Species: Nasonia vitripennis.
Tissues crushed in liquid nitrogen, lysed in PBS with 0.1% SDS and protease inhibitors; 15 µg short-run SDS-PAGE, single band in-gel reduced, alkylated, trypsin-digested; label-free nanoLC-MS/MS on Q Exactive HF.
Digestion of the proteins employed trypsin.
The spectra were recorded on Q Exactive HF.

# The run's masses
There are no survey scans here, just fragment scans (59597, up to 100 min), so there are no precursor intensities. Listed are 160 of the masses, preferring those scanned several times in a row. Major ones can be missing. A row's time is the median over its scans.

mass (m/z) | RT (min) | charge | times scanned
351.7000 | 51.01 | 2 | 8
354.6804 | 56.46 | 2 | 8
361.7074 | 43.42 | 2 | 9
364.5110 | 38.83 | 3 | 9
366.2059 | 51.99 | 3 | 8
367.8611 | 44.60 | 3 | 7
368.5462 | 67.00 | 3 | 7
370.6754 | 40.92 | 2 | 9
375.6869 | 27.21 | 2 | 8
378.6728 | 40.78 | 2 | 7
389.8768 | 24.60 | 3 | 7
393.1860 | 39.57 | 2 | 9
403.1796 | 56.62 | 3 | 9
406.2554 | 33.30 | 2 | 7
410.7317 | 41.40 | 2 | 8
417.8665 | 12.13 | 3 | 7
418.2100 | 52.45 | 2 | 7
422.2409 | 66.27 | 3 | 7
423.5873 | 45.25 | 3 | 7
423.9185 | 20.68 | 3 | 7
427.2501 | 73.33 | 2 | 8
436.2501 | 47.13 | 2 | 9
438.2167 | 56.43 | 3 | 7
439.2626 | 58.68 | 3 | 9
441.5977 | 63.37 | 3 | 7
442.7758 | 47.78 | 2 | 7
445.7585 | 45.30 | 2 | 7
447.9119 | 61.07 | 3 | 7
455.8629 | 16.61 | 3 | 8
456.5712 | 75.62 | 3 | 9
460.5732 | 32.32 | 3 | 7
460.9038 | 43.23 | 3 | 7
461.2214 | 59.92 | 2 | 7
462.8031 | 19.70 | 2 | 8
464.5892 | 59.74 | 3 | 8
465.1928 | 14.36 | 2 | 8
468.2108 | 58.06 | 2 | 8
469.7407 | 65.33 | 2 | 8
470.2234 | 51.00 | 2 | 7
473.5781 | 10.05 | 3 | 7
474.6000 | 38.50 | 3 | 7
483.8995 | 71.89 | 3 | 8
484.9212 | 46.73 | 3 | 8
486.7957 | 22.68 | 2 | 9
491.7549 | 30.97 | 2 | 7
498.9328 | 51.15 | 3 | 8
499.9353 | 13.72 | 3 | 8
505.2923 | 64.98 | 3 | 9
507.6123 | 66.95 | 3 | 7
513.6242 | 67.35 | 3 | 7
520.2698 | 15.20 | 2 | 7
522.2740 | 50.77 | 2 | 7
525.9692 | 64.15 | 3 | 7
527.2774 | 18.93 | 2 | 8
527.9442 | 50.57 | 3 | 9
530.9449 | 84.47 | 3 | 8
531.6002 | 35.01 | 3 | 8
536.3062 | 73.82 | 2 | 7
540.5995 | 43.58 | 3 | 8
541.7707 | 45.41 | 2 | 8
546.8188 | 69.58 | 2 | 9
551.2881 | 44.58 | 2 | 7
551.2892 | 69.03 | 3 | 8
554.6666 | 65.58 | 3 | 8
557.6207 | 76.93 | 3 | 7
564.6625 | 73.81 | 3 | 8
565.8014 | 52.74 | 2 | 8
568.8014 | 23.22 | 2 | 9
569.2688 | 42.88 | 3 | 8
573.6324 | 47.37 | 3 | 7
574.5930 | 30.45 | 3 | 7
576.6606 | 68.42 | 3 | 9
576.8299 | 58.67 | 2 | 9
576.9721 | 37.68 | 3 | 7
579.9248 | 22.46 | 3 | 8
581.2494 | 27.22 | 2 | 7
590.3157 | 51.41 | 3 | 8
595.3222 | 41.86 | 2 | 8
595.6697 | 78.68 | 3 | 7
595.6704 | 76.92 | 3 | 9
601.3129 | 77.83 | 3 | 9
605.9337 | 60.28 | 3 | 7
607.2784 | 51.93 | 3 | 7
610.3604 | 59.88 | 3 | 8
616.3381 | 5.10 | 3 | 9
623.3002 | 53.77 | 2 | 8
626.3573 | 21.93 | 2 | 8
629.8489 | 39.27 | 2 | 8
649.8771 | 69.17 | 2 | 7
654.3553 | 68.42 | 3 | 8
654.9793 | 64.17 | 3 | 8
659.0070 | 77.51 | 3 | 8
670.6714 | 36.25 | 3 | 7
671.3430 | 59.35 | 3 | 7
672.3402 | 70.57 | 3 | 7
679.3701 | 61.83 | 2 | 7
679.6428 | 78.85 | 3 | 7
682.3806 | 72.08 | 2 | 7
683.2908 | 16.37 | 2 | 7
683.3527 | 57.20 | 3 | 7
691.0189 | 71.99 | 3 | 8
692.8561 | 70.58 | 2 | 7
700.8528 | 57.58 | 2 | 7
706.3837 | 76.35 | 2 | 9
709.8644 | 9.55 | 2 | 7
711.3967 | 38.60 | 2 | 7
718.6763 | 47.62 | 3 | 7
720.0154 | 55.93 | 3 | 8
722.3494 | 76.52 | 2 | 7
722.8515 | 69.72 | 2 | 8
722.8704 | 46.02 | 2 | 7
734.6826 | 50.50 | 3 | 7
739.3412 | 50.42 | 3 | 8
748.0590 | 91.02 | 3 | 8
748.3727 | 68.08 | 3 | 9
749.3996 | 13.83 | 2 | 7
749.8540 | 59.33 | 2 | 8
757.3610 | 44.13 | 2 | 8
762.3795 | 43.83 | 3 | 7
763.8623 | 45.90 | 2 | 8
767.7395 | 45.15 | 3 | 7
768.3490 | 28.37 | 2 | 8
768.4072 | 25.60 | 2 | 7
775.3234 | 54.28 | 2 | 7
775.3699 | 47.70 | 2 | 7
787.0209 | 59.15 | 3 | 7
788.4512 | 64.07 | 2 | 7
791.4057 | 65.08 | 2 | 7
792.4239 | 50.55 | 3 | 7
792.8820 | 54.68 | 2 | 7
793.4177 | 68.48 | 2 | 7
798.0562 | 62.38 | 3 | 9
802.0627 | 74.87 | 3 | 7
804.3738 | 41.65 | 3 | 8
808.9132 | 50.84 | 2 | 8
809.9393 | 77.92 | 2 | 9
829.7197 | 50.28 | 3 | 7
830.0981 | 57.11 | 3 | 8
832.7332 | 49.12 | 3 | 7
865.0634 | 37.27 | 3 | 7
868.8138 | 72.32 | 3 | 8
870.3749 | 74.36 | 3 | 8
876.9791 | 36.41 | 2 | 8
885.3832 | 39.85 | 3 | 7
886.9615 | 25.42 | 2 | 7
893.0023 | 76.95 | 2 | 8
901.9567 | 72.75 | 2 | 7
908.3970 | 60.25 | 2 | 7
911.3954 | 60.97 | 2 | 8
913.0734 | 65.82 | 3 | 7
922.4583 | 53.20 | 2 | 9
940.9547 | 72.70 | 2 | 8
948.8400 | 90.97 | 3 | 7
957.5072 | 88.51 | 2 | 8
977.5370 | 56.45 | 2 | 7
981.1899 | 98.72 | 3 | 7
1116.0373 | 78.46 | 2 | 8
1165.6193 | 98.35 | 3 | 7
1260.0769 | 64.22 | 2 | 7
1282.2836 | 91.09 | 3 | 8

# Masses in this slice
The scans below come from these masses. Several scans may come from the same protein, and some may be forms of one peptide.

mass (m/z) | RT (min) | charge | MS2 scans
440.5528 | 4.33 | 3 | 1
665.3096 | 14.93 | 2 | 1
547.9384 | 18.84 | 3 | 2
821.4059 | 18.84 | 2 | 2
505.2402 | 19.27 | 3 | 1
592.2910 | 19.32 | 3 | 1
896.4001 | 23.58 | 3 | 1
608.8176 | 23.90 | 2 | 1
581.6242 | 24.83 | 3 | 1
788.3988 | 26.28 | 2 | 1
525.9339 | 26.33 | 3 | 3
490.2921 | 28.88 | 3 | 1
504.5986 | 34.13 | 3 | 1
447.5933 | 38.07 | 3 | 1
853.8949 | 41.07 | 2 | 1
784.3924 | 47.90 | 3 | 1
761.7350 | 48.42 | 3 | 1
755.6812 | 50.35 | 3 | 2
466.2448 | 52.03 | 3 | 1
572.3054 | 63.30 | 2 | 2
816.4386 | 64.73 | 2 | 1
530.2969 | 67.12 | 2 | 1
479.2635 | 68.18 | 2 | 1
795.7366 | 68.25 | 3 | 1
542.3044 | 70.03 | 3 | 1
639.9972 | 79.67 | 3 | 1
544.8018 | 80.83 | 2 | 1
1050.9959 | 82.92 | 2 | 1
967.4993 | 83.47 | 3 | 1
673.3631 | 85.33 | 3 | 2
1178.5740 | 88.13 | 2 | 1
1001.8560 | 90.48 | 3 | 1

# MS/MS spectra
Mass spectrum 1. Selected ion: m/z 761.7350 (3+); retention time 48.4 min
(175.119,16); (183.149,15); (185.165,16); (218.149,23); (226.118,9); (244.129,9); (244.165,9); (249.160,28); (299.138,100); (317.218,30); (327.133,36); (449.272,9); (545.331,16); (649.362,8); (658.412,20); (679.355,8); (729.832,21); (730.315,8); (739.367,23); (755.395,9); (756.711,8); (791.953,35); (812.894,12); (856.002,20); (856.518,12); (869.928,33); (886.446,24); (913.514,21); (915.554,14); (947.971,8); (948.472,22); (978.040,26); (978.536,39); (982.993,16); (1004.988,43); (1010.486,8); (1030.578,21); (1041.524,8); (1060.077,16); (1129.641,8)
Ranking:
1. YYEDKPVKEVDEKLIDVAK with an M+2 precursor	99%
Protein: Tripeptidyl-peptidase 2 (100122357, A0A7M7IQV3)
What each peak is: 218.149 = y2, 317.218 = y3, 545.331 = y5, 658.412 = y6, 915.554 = y8, 1030.578 = y9, 1129.641 = y10, 791.953 = y14^2, 856.002 = y15^2, 913.514 = y16^2, 978.040 = y17^2, 327.133 = b2, 982.993 = b16^2, 449.272 = y8-H2O^2, 299.138 = a2, 755.395 = precursor-NH3^3, 244.129 = DK internal, 978.536 = y17^2 M+1

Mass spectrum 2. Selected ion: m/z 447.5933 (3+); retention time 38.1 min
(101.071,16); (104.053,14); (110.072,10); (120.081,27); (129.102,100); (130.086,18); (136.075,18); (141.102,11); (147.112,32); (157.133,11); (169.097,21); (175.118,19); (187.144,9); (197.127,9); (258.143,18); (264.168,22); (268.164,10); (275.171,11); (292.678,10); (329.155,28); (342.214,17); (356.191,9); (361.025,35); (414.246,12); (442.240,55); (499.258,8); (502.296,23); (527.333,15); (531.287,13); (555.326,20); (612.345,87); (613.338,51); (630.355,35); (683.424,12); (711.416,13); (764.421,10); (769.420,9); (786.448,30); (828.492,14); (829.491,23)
Ranking:
1. GRDLIGVQNLQK	99%
Protein: Spectrin alpha chain (A0A7M7QRC4)
What each peak is: 147.112 = y1, 275.171 = y2, 502.296 = y4, 630.355 = y5, 786.448 = y7, 329.155 = b3, 442.240 = b4, 555.326 = b5, 612.345 = b6, 711.416 = b7, 129.102 = y1-H2O, 130.086 = y1-NH3, 258.143 = y2-NH3, 613.338 = y5-NH3, 769.420 = y7-NH3, 414.246 = a4, 356.191 = QNL internal, 101.071 = imm. Q

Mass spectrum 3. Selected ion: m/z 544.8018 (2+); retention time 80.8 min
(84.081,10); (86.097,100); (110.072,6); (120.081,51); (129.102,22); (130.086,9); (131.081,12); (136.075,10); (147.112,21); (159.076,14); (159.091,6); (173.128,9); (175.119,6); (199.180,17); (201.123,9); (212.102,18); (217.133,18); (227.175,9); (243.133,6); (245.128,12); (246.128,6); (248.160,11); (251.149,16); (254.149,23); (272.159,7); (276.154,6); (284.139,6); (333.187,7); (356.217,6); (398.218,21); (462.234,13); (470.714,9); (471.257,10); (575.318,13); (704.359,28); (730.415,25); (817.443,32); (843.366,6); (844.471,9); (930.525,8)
Ranking:
1. ASLLELWEK	99%
Protein: Spectrin alpha chain (A0A7M7QRC4)
What each peak is: 147.112 = y1, 276.154 = y2, 462.234 = y3, 575.318 = y4, 704.359 = y5, 817.443 = y6, 930.525 = y7, 159.076 = b2, 272.159 = b3, 129.102 = y1-H2O, 130.086 = y1-NH3, 254.149 = b3-H2O, 131.081 = a2, 173.128 = SL-CO internal, 199.180 = LL-CO internal, 201.123 = SL internal, 227.175 = LL internal, 243.133 = LE internal, 356.217 = LLE internal, 84.081 = imm. K-NH3, 86.097 = imm. L/I, 159.091 = imm. W

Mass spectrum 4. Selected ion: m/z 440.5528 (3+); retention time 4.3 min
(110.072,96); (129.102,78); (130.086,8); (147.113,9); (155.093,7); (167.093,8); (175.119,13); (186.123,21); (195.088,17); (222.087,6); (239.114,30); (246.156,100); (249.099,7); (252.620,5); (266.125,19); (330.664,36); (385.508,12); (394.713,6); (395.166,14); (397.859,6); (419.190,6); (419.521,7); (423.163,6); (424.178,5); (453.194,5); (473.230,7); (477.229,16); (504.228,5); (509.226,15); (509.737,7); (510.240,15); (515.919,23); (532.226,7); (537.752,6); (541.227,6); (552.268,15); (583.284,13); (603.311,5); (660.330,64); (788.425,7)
Ranking:
1. HQEHKGEIDAR	99%
Protein: Spectrin alpha chain (A0A7M7QRC4)
What each peak is: 175.119 = y1, 246.156 = y2, 603.311 = y5, 788.425 = y7, 394.713 = y7^2, 266.125 = b2, 395.166 = b3, 532.226 = b4, 330.664 = b5^2, 537.752 = b9^2, 583.284 = y10-NH3^2, 249.099 = b2-NH3, 504.228 = a4, 660.330 = precursor^2, 186.123 = KG internal, 110.072 = imm. H

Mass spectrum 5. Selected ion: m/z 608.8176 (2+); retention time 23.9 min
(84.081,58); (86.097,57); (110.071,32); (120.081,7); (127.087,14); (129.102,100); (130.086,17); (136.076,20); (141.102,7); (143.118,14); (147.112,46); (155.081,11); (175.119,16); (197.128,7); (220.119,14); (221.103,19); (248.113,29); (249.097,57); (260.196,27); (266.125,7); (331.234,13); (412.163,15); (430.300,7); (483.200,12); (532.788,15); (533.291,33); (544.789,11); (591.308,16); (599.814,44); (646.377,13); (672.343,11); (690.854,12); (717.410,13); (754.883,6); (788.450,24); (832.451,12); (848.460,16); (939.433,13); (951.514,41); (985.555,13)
Ranking:
1. QHYAASEVAIK	99%
Protein: Spectrin alpha chain (A0A7M7QRC4)
What each peak is: 147.112 = y1, 260.196 = y2, 331.234 = y3, 430.300 = y4, 646.377 = y6, 717.410 = y7, 788.450 = y8, 951.514 = y9, 544.789 = y10^2, 266.125 = b2, 129.102 = y1-H2O, 130.086 = y1-NH3, 248.113 = b2-H2O, 249.097 = b2-NH3, 412.163 = b3-NH3, 483.200 = b4-NH3, 939.433 = b9-H2O, 599.814 = precursor-H2O^2, 84.081 = imm. K-NH3, 86.097 = imm. L/I, 110.071 = imm. H, 136.076 = imm. Y

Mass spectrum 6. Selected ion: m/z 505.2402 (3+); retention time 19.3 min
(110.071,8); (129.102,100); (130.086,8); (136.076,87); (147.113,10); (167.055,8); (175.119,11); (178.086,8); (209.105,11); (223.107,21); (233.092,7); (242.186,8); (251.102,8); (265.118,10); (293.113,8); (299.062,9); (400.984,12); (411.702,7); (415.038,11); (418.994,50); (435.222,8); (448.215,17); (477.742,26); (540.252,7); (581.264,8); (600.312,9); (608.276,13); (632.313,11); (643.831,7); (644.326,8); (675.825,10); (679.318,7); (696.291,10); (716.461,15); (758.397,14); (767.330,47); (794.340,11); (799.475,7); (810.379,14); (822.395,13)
Ranking:
1. YSALEQPM(ox)QM(ox)RK	90%
Protein: Spectrin alpha chain (A0A7M7QRC4)
What each peak is: 147.113 = y1, 822.395 = y6, 411.702 = y6^2, 540.252 = y8^2, 632.313 = y10^2, 675.825 = y11^2, 251.102 = b2, 435.222 = b4, 129.102 = y1-H2O, 130.086 = y1-NH3, 758.397 = y6-CH4SO, 600.312 = y10-CH4SO^2, 643.831 = y11-CH4SO^2, 233.092 = b2-H2O, 223.107 = a2, 136.076 = imm. Y

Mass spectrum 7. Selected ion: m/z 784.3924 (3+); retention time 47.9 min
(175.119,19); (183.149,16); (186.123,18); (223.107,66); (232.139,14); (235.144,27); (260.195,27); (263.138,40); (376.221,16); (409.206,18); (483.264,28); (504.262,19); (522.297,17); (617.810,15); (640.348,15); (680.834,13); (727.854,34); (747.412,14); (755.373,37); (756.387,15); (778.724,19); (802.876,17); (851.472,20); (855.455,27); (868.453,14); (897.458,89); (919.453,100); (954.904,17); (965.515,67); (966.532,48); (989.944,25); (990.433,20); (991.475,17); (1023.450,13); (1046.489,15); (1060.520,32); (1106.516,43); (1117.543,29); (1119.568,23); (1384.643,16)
Ranking:
1. RPIVMNADYGKDEDSSEALLK	90%
Protein: Spectrin alpha chain (A0A7M7QRC4)
What each peak is: 260.195 = y2, 1106.516 = y10, 617.810 = y11^2, 727.854 = y13^2, 897.458 = b8, 1060.520 = b9, 1117.543 = b10, 680.834 = b12^2, 802.876 = b14^2, 989.944 = b18^2, 1046.489 = b19^2, 175.119 = b3-H2O^2

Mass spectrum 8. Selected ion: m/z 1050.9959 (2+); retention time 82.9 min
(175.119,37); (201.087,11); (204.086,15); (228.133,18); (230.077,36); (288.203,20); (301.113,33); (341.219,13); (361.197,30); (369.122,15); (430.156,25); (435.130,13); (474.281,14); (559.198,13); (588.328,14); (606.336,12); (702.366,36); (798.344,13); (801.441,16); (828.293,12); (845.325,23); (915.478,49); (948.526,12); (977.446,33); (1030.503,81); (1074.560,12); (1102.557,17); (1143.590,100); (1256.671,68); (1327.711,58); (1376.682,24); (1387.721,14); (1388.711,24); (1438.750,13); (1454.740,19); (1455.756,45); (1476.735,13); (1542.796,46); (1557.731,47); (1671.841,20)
Ranking:
1. NDAEESQALLDNVNNLWR	90%
Protein: Tripeptidyl-peptidase 2 (100122357, A0A7M7IQV3)
What each peak is: 175.119 = y1, 361.197 = y2, 474.281 = y3, 588.328 = y4, 702.366 = y5, 801.441 = y6, 915.478 = y7, 1030.503 = y8, 1143.590 = y9, 1256.671 = y10, 1327.711 = y11, 1455.756 = y12, 1542.796 = y13, 1671.841 = y14, 230.077 = b2, 301.113 = b3, 430.156 = b4, 559.198 = b5, 845.325 = b8, 1438.750 = y12-NH3, 828.293 = b8-NH3, 201.087 = AE internal, 228.133 = NL internal

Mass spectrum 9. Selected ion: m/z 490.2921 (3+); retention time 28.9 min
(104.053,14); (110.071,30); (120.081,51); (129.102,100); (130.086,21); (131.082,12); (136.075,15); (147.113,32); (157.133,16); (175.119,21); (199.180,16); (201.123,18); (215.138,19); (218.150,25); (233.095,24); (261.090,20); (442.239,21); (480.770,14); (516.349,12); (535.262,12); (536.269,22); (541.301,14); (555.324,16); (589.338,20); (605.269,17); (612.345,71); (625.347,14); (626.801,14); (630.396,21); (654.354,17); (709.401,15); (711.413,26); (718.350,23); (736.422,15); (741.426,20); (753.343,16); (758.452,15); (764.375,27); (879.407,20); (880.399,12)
Relative to scan 2, the neutral mass is about 128.10 Da heavier. Recurring here: that scan's b4, b5, b6, b7 and y1. Shifted by that mass: scan 2's y4 to 630.396 (y5 here), y5 to 758.452 (y6 here).
Ranking:
1. GRDLIGVQNLQKK	99%
Protein: Spectrin alpha chain (A0A7M7QRC4)
What each peak is: 147.113 = y1, 516.349 = y4, 630.396 = y5, 758.452 = y6, 442.239 = b4, 555.324 = b5, 612.345 = b6, 711.413 = b7, 129.102 = y1-H2O, 130.086 = y1-NH3, 741.426 = y6-NH3

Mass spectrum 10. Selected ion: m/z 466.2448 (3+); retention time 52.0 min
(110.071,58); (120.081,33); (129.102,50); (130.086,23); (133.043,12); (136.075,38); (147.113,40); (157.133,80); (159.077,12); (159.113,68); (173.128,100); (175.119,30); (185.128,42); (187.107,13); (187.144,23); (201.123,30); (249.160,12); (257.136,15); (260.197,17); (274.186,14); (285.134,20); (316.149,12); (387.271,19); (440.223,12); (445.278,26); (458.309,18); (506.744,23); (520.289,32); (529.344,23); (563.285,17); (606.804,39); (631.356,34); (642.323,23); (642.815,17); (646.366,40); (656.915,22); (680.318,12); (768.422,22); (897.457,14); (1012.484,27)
Ranking:
1. LASLDEHWGQLK	99%
Protein: Spectrin alpha chain (A0A7M7QRC4)
What each peak is: 147.113 = y1, 260.197 = y2, 445.278 = y4, 631.356 = y5, 768.422 = y6, 897.457 = y7, 1012.484 = y8, 506.744 = y8^2, 563.285 = y9^2, 606.804 = y10^2, 642.323 = y11^2, 185.128 = b2, 129.102 = y1-H2O, 130.086 = y1-NH3, 440.223 = y7-H2O^2, 157.133 = a2, 159.077 = AS internal, 173.128 = SL-CO internal, 201.123 = SL internal, 316.149 = SLD internal, 110.071 = imm. H

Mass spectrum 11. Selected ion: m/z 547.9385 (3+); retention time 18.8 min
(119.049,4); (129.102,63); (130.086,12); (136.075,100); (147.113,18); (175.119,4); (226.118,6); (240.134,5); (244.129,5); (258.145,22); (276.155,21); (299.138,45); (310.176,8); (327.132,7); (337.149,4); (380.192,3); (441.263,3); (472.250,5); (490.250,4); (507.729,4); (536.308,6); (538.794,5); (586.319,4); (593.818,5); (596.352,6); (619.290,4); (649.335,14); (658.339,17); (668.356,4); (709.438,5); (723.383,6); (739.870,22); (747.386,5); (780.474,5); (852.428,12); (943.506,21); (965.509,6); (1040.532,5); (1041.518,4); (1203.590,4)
Ranking:
1. YYEDKPVKEVDEK	99%
Protein: Tripeptidyl-peptidase 2 (100122357, A0A7M7IQV3)
What each peak is: 147.113 = y1, 276.155 = y2, 490.250 = y4, 619.290 = y5, 747.386 = y6, 943.506 = y8, 536.308 = y9^2, 593.818 = y10^2, 658.339 = y11^2, 739.870 = y12^2, 327.132 = b2, 129.102 = y1-H2O, 130.086 = y1-NH3, 258.145 = y2-H2O, 649.335 = y11-H2O^2, 299.138 = a2, 244.129 = DK internal, 668.356 = PVKEVD internal, 136.075 = imm. Y

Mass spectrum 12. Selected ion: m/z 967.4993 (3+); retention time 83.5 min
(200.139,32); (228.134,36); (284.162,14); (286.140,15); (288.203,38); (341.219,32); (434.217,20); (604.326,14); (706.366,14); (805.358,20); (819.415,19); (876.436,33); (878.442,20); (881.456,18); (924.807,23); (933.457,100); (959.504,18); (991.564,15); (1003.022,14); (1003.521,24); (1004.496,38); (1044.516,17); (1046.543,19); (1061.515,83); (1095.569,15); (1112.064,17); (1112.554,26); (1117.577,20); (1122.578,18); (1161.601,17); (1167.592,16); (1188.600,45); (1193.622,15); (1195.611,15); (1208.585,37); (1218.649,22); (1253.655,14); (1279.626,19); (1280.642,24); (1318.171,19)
Ranking:
1. KHEALVSDLEAFASTIAALKEQAAAC(cam)R	90%
Protein: Spectrin alpha chain (A0A7M7QRC4)
What each peak is: 805.358 = y7, 933.457 = y8, 1046.543 = y9, 1117.577 = y10, 1188.600 = y11, 1112.064 = y21^2, 1161.601 = y22^2, 1253.655 = y24^2, 1318.171 = y25^2, 924.807 = y26^3, 1122.578 = b10, 1193.622 = b11, 706.366 = b13^2, 881.456 = y17-NH3^2
Likely interfering peptide: NLISSPLSAHVVLSMAAFGAGGNTAVQMR (3+, m/z 967.17): 228.134 = b2, 341.219 = b3, 434.217 = y3, 604.326 = y5, 819.415 = y7, 876.436 = y8, 1004.496 = y10, 1061.515 = y11, 1208.585 = y12, 1279.626 = y13

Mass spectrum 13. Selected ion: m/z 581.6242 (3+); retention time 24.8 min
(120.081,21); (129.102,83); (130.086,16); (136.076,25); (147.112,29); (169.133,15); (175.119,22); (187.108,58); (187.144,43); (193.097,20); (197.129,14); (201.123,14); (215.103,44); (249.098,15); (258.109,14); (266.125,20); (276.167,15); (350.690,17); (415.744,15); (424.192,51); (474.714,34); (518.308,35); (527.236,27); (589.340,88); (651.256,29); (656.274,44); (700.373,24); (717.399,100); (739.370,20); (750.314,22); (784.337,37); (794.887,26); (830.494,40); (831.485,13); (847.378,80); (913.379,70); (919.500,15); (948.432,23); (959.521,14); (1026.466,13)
Ranking:
1. HQNFEQELQANKTR	99%
Protein: Spectrin alpha chain (A0A7M7QRC4)
What each peak is: 175.119 = y1, 276.167 = y2, 518.308 = y4, 589.340 = y5, 717.399 = y6, 830.494 = y7, 415.744 = y7^2, 959.521 = y8, 739.370 = y12^2, 266.125 = b2, 527.236 = b4, 656.274 = b5, 784.337 = b6, 913.379 = b7, 1026.466 = b8, 700.373 = y6-NH3, 350.690 = y6-NH3^2, 794.887 = y13-NH3^2, 249.098 = b2-NH3, 258.109 = EQ internal, 120.081 = imm. F

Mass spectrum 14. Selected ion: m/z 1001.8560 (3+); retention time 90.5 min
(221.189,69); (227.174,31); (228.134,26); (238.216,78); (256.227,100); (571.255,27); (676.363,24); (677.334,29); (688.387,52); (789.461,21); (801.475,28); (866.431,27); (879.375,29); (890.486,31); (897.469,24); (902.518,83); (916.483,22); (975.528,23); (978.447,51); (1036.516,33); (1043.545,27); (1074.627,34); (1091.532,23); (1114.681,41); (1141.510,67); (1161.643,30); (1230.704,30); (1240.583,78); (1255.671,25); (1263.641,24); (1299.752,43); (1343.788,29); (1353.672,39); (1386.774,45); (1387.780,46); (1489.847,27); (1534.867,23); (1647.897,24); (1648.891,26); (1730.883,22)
Ranking:
1. YVPHDDITEAVINFSGQIVTIADEIIK with an M+3 precursor	70%
2. YVPHDDITEAVIN(deam)FSGQIVTIADEIIK with an M+2 precursor	20%
Protein: Tripeptidyl-peptidase 2 (100122357, A0A7M7IQV3)
What each peak is, assuming the first: 688.387 = y6, 801.475 = y7, 902.518 = y8, 1114.681 = y10, 1299.752 = y12, 1386.774 = y13, 1647.897 = y15, 1141.510 = b10, 571.255 = b10^2, 1240.583 = b11, 1353.672 = b12, 677.334 = b12^2, 1091.532 = b20-H2O^2, 1387.780 = y13 M+1, 1648.891 = y15 M+1

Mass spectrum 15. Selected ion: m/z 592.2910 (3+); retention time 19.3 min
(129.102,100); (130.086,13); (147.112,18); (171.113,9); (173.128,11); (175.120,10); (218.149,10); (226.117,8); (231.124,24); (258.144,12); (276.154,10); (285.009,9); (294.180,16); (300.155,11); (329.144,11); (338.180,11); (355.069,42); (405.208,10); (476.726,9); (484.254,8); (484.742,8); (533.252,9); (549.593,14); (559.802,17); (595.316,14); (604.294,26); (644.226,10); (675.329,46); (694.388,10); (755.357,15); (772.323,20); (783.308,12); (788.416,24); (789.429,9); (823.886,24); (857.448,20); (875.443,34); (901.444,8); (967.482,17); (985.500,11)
Ranking:
1. KHEDFDKSLAAQEEK	99%
Protein: Spectrin alpha chain (A0A7M7QRC4)
What each peak is: 147.112 = y1, 276.154 = y2, 533.252 = y4, 604.294 = y5, 675.329 = y6, 788.416 = y7, 875.443 = y8, 755.357 = y13^2, 823.886 = y14^2, 549.593 = y14^3, 772.323 = b6, 129.102 = y1-H2O, 130.086 = y1-NH3, 258.144 = y2-H2O, 857.448 = y8-H2O, 329.144 = AQE internal

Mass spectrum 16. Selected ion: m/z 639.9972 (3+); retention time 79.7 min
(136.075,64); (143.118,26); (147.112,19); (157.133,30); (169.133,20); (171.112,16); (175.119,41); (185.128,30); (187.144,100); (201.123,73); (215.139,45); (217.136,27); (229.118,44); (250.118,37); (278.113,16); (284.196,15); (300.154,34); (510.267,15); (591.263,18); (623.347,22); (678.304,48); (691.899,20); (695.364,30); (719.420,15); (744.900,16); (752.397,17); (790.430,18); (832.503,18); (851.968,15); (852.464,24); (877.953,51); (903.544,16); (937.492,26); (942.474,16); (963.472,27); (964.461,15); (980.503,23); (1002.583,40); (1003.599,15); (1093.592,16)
Ranking:
1. DLAALEDKVATLSTEADR	90%
Protein: Spectrin alpha chain (A0A7M7QRC4)
What each peak is: 175.119 = y1, 678.304 = y6, 963.472 = y9, 229.118 = b2, 300.154 = b3, 937.492 = b9-H2O, 201.123 = a2

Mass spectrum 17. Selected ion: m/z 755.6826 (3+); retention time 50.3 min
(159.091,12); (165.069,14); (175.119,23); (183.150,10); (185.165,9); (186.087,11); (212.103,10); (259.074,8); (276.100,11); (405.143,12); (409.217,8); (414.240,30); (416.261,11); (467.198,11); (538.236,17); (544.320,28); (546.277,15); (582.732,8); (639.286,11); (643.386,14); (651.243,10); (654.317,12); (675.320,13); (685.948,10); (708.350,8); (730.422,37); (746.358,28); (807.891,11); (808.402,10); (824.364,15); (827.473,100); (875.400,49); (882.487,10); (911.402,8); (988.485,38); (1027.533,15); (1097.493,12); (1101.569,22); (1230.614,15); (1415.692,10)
Ranking:
1. M(ox)QEM(ox)VAQGQELIEAEHYAR	99%
Protein: Spectrin alpha chain (A0A7M7QRC4)
What each peak is: 175.119 = y1, 409.217 = y3, 546.277 = y4, 675.320 = y5, 746.358 = y6, 875.400 = y7, 988.485 = y8, 1101.569 = y9, 1230.614 = y10, 1415.692 = y12, 708.350 = y12^2, 807.891 = y14^2, 276.100 = b2, 405.143 = b3, 651.243 = b5, 212.103 = b2-CH4SO, 259.074 = b2-NH3

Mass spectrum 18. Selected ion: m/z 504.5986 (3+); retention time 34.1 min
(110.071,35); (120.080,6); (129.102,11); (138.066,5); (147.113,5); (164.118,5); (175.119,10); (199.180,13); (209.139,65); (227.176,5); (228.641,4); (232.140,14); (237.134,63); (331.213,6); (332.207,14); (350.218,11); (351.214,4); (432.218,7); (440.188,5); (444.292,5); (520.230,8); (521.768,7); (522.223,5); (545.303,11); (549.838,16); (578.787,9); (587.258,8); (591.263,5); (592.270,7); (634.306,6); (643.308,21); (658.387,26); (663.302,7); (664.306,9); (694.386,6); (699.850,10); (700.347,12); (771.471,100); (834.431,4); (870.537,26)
Ranking:
1. ILENPEDIQERR	90%
Protein: Spectrin alpha chain (A0A7M7QRC4)
What each peak is: 175.119 = y1, 521.768 = y8^2, 578.787 = y9^2, 643.308 = y10^2, 699.850 = y11^2, 227.176 = b2, 634.306 = y10-H2O^2, 199.180 = a2, 700.347 = y11^2 M+1

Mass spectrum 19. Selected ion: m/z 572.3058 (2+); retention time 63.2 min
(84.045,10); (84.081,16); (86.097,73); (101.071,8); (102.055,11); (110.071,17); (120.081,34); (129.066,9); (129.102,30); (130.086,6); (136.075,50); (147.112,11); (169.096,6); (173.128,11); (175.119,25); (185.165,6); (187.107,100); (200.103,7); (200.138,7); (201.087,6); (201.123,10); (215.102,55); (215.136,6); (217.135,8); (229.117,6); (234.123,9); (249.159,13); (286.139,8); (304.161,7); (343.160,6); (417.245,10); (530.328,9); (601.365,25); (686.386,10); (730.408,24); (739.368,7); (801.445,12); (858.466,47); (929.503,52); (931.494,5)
Ranking:
1. DVAGAEALLER	99%
Protein: Spectrin alpha chain (A0A7M7QRC4)
What each peak is: 175.119 = y1, 304.161 = y2, 417.245 = y3, 530.328 = y4, 601.365 = y5, 730.408 = y6, 801.445 = y7, 858.466 = y8, 929.503 = y9, 215.102 = b2, 286.139 = b3, 343.160 = b4, 187.107 = a2, 101.071 = AG-CO internal, 129.066 = AG internal, 200.103 = AGA internal, 201.087 = AE internal, 84.045 = imm. E-H2O, 86.097 = imm. L/I, 102.055 = imm. E

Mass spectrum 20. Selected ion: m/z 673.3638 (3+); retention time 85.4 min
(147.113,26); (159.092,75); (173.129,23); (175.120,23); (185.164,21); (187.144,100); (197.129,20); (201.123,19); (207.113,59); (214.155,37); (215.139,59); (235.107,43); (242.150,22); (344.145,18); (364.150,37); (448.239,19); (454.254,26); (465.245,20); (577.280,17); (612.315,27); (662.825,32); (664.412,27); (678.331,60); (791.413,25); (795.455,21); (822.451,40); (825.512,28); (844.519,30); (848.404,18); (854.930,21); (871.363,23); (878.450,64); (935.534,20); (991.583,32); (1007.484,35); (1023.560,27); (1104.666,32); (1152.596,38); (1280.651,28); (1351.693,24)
Ranking:
1. IKEIVELWESLTEATEK	99%
Protein: Spectrin alpha chain (A0A7M7QRC4)
What each peak is: 147.113 = y1, 448.239 = y4, 577.280 = y5, 678.331 = y6, 791.413 = y7, 878.450 = y8, 1007.484 = y9, 825.512 = b7, 159.092 = imm. W

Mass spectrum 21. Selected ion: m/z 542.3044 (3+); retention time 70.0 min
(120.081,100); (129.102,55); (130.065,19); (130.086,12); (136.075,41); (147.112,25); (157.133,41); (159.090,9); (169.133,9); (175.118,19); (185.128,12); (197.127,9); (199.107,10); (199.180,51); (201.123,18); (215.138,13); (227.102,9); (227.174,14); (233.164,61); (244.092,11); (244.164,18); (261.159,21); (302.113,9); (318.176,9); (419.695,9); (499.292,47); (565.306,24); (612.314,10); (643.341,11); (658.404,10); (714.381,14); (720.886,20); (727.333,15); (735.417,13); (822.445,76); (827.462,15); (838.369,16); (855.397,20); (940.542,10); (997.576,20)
Ranking:
1. AIDQEKLLAYYGLK	90%
Protein: Tripeptidyl-peptidase 2 (100122357, A0A7M7IQV3)
What each peak is: 147.112 = y1, 643.341 = y5, 714.381 = y6, 827.462 = y7, 940.542 = y8, 720.886 = y12^2, 185.128 = b2, 129.102 = y1-H2O, 130.086 = y1-NH3, 157.133 = a2, 136.075 = imm. Y

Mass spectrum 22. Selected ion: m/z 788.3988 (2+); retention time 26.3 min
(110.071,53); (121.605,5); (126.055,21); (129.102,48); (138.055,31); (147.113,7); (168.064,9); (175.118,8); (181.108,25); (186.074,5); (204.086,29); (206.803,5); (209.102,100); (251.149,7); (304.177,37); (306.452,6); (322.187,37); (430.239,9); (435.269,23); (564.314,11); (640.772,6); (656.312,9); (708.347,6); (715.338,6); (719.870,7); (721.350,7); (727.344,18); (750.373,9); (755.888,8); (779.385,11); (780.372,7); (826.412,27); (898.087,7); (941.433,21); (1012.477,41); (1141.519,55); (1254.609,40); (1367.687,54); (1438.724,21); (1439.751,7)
Ranking:
1. HALLEADVASHQER	99%
Protein: Spectrin alpha chain (A0A7M7QRC4)
What each peak is: 175.118 = y1, 656.312 = y5, 727.344 = y6, 826.412 = y7, 941.433 = y8, 1012.477 = y9, 1141.519 = y10, 1254.609 = y11, 1367.687 = y12, 1438.724 = y13, 719.870 = y13^2, 209.102 = b2, 322.187 = b3, 435.269 = b4, 564.314 = b5, 750.373 = b7, 304.177 = b3-H2O, 181.108 = a2, 779.385 = precursor-H2O^2, 110.071 = imm. H

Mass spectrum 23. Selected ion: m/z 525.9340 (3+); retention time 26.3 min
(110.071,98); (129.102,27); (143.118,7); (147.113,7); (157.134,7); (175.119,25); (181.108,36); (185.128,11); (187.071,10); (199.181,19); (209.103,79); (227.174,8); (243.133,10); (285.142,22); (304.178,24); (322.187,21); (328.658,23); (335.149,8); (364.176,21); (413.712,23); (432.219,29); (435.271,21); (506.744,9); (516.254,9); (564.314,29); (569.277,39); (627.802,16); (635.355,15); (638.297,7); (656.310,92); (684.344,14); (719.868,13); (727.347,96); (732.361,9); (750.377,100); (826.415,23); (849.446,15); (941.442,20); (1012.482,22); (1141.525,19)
The same neutral mass as scan 22, in a different charge state and at about the same time. Recurring here: scan 22's y1, y5, y6, y7, y8, y9, y10 and y13^2.
Ranking:
1. HALLEADVASHQER	99%
Protein: Spectrin alpha chain (A0A7M7QRC4)
What each peak is: 175.119 = y1, 432.219 = y3, 569.277 = y4, 285.142 = y4^2, 656.310 = y5, 328.658 = y5^2, 727.347 = y6, 364.176 = y6^2, 826.415 = y7, 413.712 = y7^2, 941.442 = y8, 1012.482 = y9, 506.744 = y9^2, 1141.525 = y10, 627.802 = y11^2, 684.344 = y12^2, 719.868 = y13^2, 209.103 = b2, 322.187 = b3, 435.271 = b4, 564.314 = b5, 635.355 = b6, 750.377 = b7, 849.446 = b8, 638.297 = y5-H2O, 304.178 = b3-H2O, 732.361 = b7-H2O, 181.108 = a2, 157.134 = AL-CO internal, 185.128 = AL internal, 187.071 = AD internal, 199.181 = LL-CO internal, 227.174 = LL internal, 243.133 = LE internal, 110.071 = imm. H

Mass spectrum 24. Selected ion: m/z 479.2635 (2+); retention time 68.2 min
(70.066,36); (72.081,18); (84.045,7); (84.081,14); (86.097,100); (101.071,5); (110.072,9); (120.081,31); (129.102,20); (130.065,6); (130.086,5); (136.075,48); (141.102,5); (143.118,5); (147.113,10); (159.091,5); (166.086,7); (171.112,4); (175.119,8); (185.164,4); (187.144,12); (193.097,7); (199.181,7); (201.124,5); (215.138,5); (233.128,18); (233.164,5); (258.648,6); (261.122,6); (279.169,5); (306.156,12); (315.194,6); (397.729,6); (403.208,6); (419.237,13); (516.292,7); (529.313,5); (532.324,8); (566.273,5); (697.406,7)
Ranking:
1. YPPAHILF	99%
Protein: Tripeptidyl-peptidase 2 (100122357, A0A7M7IQV3)
What each peak is: 166.086 = y1, 279.169 = y2, 529.313 = y4, 697.406 = y6, 397.729 = y7^2, 261.122 = b2, 566.273 = b5, 233.128 = a2, 306.156 = PAH internal, 403.208 = PPAH internal, 419.237 = PAHI internal, 516.292 = PPAHI internal, 532.324 = PAHIL internal, 70.066 = imm. P, 86.097 = imm. L/I, 110.072 = imm. H, 120.081 = imm. F, 136.075 = imm. Y

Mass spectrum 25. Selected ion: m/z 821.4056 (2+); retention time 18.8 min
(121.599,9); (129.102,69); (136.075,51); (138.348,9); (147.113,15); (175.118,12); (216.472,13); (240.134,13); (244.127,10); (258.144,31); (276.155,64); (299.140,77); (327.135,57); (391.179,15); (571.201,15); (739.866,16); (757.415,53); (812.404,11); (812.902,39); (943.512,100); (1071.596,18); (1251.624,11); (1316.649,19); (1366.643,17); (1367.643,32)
The same neutral mass as scan 11, in a different charge state and at about the same time. Recurring here: that scan's b2, y1, y2, y8 and y12^2.
Ranking:
1. YYEDKPVKEVDEK	99%
Protein: Tripeptidyl-peptidase 2 (100122357, A0A7M7IQV3)
What each peak is: 147.113 = y1, 276.155 = y2, 391.179 = y3, 943.512 = y8, 1071.596 = y9, 739.866 = y12^2, 327.135 = b2, 571.201 = b4, 1251.624 = b10, 1366.643 = b11, 129.102 = y1-H2O, 258.144 = y2-H2O, 299.140 = a2, 812.404 = precursor-H2O^2, 812.902 = precursor-NH3^2, 244.127 = DK internal, 136.075 = imm. Y

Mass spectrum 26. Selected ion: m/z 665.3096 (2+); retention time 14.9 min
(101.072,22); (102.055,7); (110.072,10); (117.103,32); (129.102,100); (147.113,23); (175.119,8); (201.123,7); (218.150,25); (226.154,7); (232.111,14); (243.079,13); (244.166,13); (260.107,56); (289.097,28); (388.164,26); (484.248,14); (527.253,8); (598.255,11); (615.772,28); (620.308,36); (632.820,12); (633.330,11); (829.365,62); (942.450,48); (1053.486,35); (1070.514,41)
Ranking:
1. VC(cam)QLTEDHEAK	99%
Protein: SPARC/Testican calcium-binding domain-containing protein (100120743, A0A7M7QVK5)
What each peak is: 147.113 = y1, 218.150 = y2, 484.248 = y4, 829.365 = y7, 942.450 = y8, 1070.514 = y9, 615.772 = y10^2, 260.107 = b2, 388.164 = b3, 129.102 = y1-H2O, 201.123 = y2-NH3, 1053.486 = y9-NH3, 527.253 = y9-NH3^2, 232.111 = a2, 289.097 = C(cam)Q internal, 101.072 = imm. Q, 102.055 = imm. E, 110.072 = imm. H

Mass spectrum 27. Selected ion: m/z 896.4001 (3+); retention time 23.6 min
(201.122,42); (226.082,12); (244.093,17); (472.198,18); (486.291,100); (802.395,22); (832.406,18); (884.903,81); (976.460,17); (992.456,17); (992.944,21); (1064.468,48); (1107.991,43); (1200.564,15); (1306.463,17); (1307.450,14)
Ranking:
1. DLNESGSSQPAAAEESHSSPTQGANSK with an M+1 precursor	90%
Protein: Chromodomain-helicase-DNA-binding protein 7 (A0A7M7LTP9)
What each peak is: 802.395 = y8, 976.460 = y10, 1200.564 = y12, 884.903 = y18^2, 992.456 = y20^2, 1064.468 = y22^2, 1107.991 = y23^2, 472.198 = b4, 201.122 = a2, 226.082 = NE-H2O internal, 244.093 = NE internal

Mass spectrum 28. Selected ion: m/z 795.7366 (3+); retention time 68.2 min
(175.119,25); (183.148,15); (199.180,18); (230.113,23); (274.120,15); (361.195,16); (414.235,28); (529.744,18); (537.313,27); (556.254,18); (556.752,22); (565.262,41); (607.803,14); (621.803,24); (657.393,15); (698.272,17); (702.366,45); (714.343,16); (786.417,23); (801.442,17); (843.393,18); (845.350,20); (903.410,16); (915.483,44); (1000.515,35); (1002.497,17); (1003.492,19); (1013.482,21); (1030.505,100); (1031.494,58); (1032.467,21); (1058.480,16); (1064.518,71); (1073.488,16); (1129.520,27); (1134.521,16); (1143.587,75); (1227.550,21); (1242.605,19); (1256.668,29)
Relative to scan 8, the neutral mass is about 284.21 Da heavier. Recurring here: that scan's y1, y2, y5, y6, y7, y8, y9 and y10. Shifted by that mass: scan 8's b5 to 843.393 (b7 here), b8 to 1129.520 (b10 here).
Ranking:
1. RKNDAEESQALLDNVNNLWR	99%
Protein: Tripeptidyl-peptidase 2 (100122357, A0A7M7IQV3)
What each peak is: 175.119 = y1, 361.195 = y2, 702.366 = y5, 801.442 = y6, 915.483 = y7, 1030.505 = y8, 1143.587 = y9, 1256.668 = y10, 714.343 = b6, 843.393 = b7, 1058.480 = b9, 529.744 = b9^2, 1129.520 = b10, 565.262 = b10^2, 1242.605 = b11, 621.803 = b11^2, 1013.482 = y8-NH3, 556.254 = b10-H2O^2, 556.752 = b10-NH3^2

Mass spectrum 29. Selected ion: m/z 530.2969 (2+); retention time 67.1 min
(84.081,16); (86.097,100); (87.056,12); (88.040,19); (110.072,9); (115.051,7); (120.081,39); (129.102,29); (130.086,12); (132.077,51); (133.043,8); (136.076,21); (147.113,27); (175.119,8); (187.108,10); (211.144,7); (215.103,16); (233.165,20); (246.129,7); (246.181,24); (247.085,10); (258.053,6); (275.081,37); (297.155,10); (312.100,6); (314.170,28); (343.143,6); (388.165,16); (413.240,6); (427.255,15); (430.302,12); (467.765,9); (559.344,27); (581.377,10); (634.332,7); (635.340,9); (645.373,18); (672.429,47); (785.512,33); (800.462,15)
Ranking:
1. NC(cam)LIEALVK	99%
Protein: Tripeptidyl-peptidase 2 (100122357, A0A7M7IQV3)
What each peak is: 147.113 = y1, 246.181 = y2, 430.302 = y4, 559.344 = y5, 672.429 = y6, 785.512 = y7, 275.081 = b2, 388.165 = b3, 129.102 = y1-H2O, 130.086 = y1-NH3, 258.053 = b2-NH3, 87.056 = a1, 247.085 = a2, 314.170 = IEA internal, 413.240 = EALV internal, 427.255 = LIEA internal, 84.081 = imm. K-NH3, 86.097 = imm. L/I, 133.043 = imm. C(cam)

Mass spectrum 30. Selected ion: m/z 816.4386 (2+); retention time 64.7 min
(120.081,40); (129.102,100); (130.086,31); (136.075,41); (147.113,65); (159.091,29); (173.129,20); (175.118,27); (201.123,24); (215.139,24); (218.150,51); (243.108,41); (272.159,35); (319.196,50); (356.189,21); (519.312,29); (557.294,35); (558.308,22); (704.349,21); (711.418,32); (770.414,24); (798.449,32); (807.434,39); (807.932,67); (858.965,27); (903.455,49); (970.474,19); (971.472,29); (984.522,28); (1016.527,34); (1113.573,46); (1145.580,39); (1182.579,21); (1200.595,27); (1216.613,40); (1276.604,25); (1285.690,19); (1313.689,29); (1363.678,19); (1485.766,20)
Ranking:
1. RAEILQSWESLTAK	99%
Protein: Spectrin alpha chain (A0A7M7QRC4)
What each peak is: 147.113 = y1, 218.150 = y2, 319.196 = y3, 519.312 = y5, 711.418 = b6, 798.449 = b7, 984.522 = b8, 1113.573 = b9, 557.294 = b9^2, 1200.595 = b10, 1313.689 = b11, 1485.766 = b13, 129.102 = y1-H2O, 130.086 = y1-NH3, 201.123 = y2-NH3, 903.455 = y8-H2O, 1145.580 = y10-NH3, 1182.579 = b10-H2O, 1285.690 = a11, 807.434 = precursor-H2O^2, 807.932 = precursor-NH3^2, 215.139 = LT internal, 159.091 = imm. W

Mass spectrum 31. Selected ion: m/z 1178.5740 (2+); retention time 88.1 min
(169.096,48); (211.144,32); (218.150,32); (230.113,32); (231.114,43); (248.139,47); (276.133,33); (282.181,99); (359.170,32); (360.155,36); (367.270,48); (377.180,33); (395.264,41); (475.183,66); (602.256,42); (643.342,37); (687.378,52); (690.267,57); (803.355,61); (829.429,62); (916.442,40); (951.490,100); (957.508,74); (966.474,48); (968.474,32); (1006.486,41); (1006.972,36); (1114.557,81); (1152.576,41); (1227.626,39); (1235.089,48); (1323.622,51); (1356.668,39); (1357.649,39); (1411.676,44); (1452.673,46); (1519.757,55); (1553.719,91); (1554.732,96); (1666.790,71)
Ranking: no peptide assigned

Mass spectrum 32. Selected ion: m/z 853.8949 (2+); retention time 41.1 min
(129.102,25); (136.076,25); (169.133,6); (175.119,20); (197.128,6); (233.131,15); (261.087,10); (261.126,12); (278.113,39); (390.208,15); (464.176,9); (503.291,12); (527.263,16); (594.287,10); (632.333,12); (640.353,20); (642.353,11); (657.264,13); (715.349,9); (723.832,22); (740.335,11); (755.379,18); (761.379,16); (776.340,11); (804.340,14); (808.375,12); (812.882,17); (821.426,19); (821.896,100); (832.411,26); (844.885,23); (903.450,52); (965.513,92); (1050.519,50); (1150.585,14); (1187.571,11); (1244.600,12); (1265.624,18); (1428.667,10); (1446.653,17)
Ranking:
1. M(ox)LSDGHFAAEEISQR	99%
Protein: Spectrin alpha chain (A0A7M7QRC4)
What each peak is: 175.119 = y1, 390.208 = y3, 503.291 = y4, 632.333 = y5, 761.379 = y6, 832.411 = y7, 903.450 = y8, 1050.519 = y9, 1187.571 = y10, 594.287 = y10^2, 1244.600 = y11, 1446.653 = y13, 723.832 = y13^2, 261.126 = b2, 657.264 = b6, 804.340 = b7, 197.128 = b2-CH4SO, 740.335 = b7-CH4SO, 233.131 = a2, 776.340 = a7, 821.896 = precursor-CH4SO^2, 844.885 = precursor-H2O^2
Likely interfering peptide: YNYDGQPIDISQHR (2+, m/z 853.40): 278.113 = b2, 527.263 = y4, 640.353 = y5, 755.379 = y6, 965.513 = y8, 1150.585 = y10, 1265.624 = y11

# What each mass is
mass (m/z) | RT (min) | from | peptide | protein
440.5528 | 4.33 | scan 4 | HQEHKGEIDAR | Spectrin alpha chain (A0A7M7QRC4)
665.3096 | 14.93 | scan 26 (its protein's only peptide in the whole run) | VC(cam)QLTEDHEAK | SPARC/Testican calcium-binding domain-containing protein (A0A7M7QVK5) (rests on one peptide)
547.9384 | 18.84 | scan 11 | YYEDKPVKEVDEK | Tripeptidyl-peptidase 2 (A0A7M7IQV3)
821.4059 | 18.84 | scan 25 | YYEDKPVKEVDEK | Tripeptidyl-peptidase 2 (A0A7M7IQV3)
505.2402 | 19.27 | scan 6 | YSALEQPM(ox)QM(ox)RK | Spectrin alpha chain (A0A7M7QRC4)
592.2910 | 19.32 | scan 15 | KHEDFDKSLAAQEEK | Spectrin alpha chain (A0A7M7QRC4)
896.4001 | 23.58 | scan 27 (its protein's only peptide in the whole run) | DLNESGSSQPAAAEESHSSPTQGANSK with an M+1 precursor | Chromodomain-helicase-DNA-binding protein 7 (A0A7M7LTP9) (rests on one peptide)
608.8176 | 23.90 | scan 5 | QHYAASEVAIK | Spectrin alpha chain (A0A7M7QRC4)
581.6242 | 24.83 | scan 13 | HQNFEQELQANKTR | Spectrin alpha chain (A0A7M7QRC4)
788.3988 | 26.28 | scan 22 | HALLEADVASHQER | Spectrin alpha chain (A0A7M7QRC4)
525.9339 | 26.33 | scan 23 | HALLEADVASHQER | Spectrin alpha chain (A0A7M7QRC4)
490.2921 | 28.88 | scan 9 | GRDLIGVQNLQKK | Spectrin alpha chain (A0A7M7QRC4)
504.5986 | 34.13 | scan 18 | ILENPEDIQERR | Spectrin alpha chain (A0A7M7QRC4)
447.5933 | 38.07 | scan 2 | GRDLIGVQNLQK | Spectrin alpha chain (A0A7M7QRC4)
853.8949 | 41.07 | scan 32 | M(ox)LSDGHFAAEEISQR | Spectrin alpha chain (A0A7M7QRC4)
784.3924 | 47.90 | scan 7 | RPIVMNADYGKDEDSSEALLK | Spectrin alpha chain (A0A7M7QRC4)
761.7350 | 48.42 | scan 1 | YYEDKPVKEVDEKLIDVAK with an M+2 precursor | Tripeptidyl-peptidase 2 (A0A7M7IQV3)
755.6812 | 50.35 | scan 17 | M(ox)QEM(ox)VAQGQELIEAEHYAR | Spectrin alpha chain (A0A7M7QRC4)
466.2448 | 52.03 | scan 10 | LASLDEHWGQLK | Spectrin alpha chain (A0A7M7QRC4)
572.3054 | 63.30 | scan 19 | DVAGAEALLER | Spectrin alpha chain (A0A7M7QRC4)
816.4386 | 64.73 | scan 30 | RAEILQSWESLTAK | Spectrin alpha chain (A0A7M7QRC4)
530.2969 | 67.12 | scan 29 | NC(cam)LIEALVK | Tripeptidyl-peptidase 2 (A0A7M7IQV3)
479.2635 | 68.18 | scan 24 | YPPAHILF | Tripeptidyl-peptidase 2 (A0A7M7IQV3)
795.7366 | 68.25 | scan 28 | RKNDAEESQALLDNVNNLWR | Tripeptidyl-peptidase 2 (A0A7M7IQV3)
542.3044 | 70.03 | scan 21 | AIDQEKLLAYYGLK | Tripeptidyl-peptidase 2 (A0A7M7IQV3)
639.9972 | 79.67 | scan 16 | DLAALEDKVATLSTEADR | Spectrin alpha chain (A0A7M7QRC4)
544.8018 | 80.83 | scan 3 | ASLLELWEK | Spectrin alpha chain (A0A7M7QRC4)
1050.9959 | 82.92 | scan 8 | NDAEESQALLDNVNNLWR | Tripeptidyl-peptidase 2 (A0A7M7IQV3)
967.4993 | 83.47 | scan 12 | KHEALVSDLEAFASTIAALKEQAAAC(cam)R | Spectrin alpha chain (A0A7M7QRC4)
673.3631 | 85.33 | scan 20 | IKEIVELWESLTEATEK | Spectrin alpha chain (A0A7M7QRC4)
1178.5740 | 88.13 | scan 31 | unknown | -
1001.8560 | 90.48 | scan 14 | YVPHDDITEAVINFSGQIVTIADEIIK with an M+3 precursor (uncertain) | Tripeptidyl-peptidase 2 (A0A7M7IQV3)

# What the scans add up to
- Scans 1, 8, 11, 14, 21, 24, 25, 28 and 29: 8 peptides of Tripeptidyl-peptidase 2 (100122357, A0A7M7IQV3). These scans cover residues 1091-1131, 1150-1158, 1172-1191, 1228-1246 and 1265-1272 of its 1272 residues.
- Scans 2, 3, 4, 5, 6, 7, 9, 10, 12, 13, 15, 16, 17, 18, 19, 20, 22, 23, 30 and 32: 19 peptides of Spectrin alpha chain (A0A7M7QRC4). These scans cover residues 12-23, 307-324, 341-354, 397-418, 436-446, 455-463, 513-527, 619-651, 658-674, 725-738, 771-782, 818-830, 855-881 and 915-962 of its 2421 residues.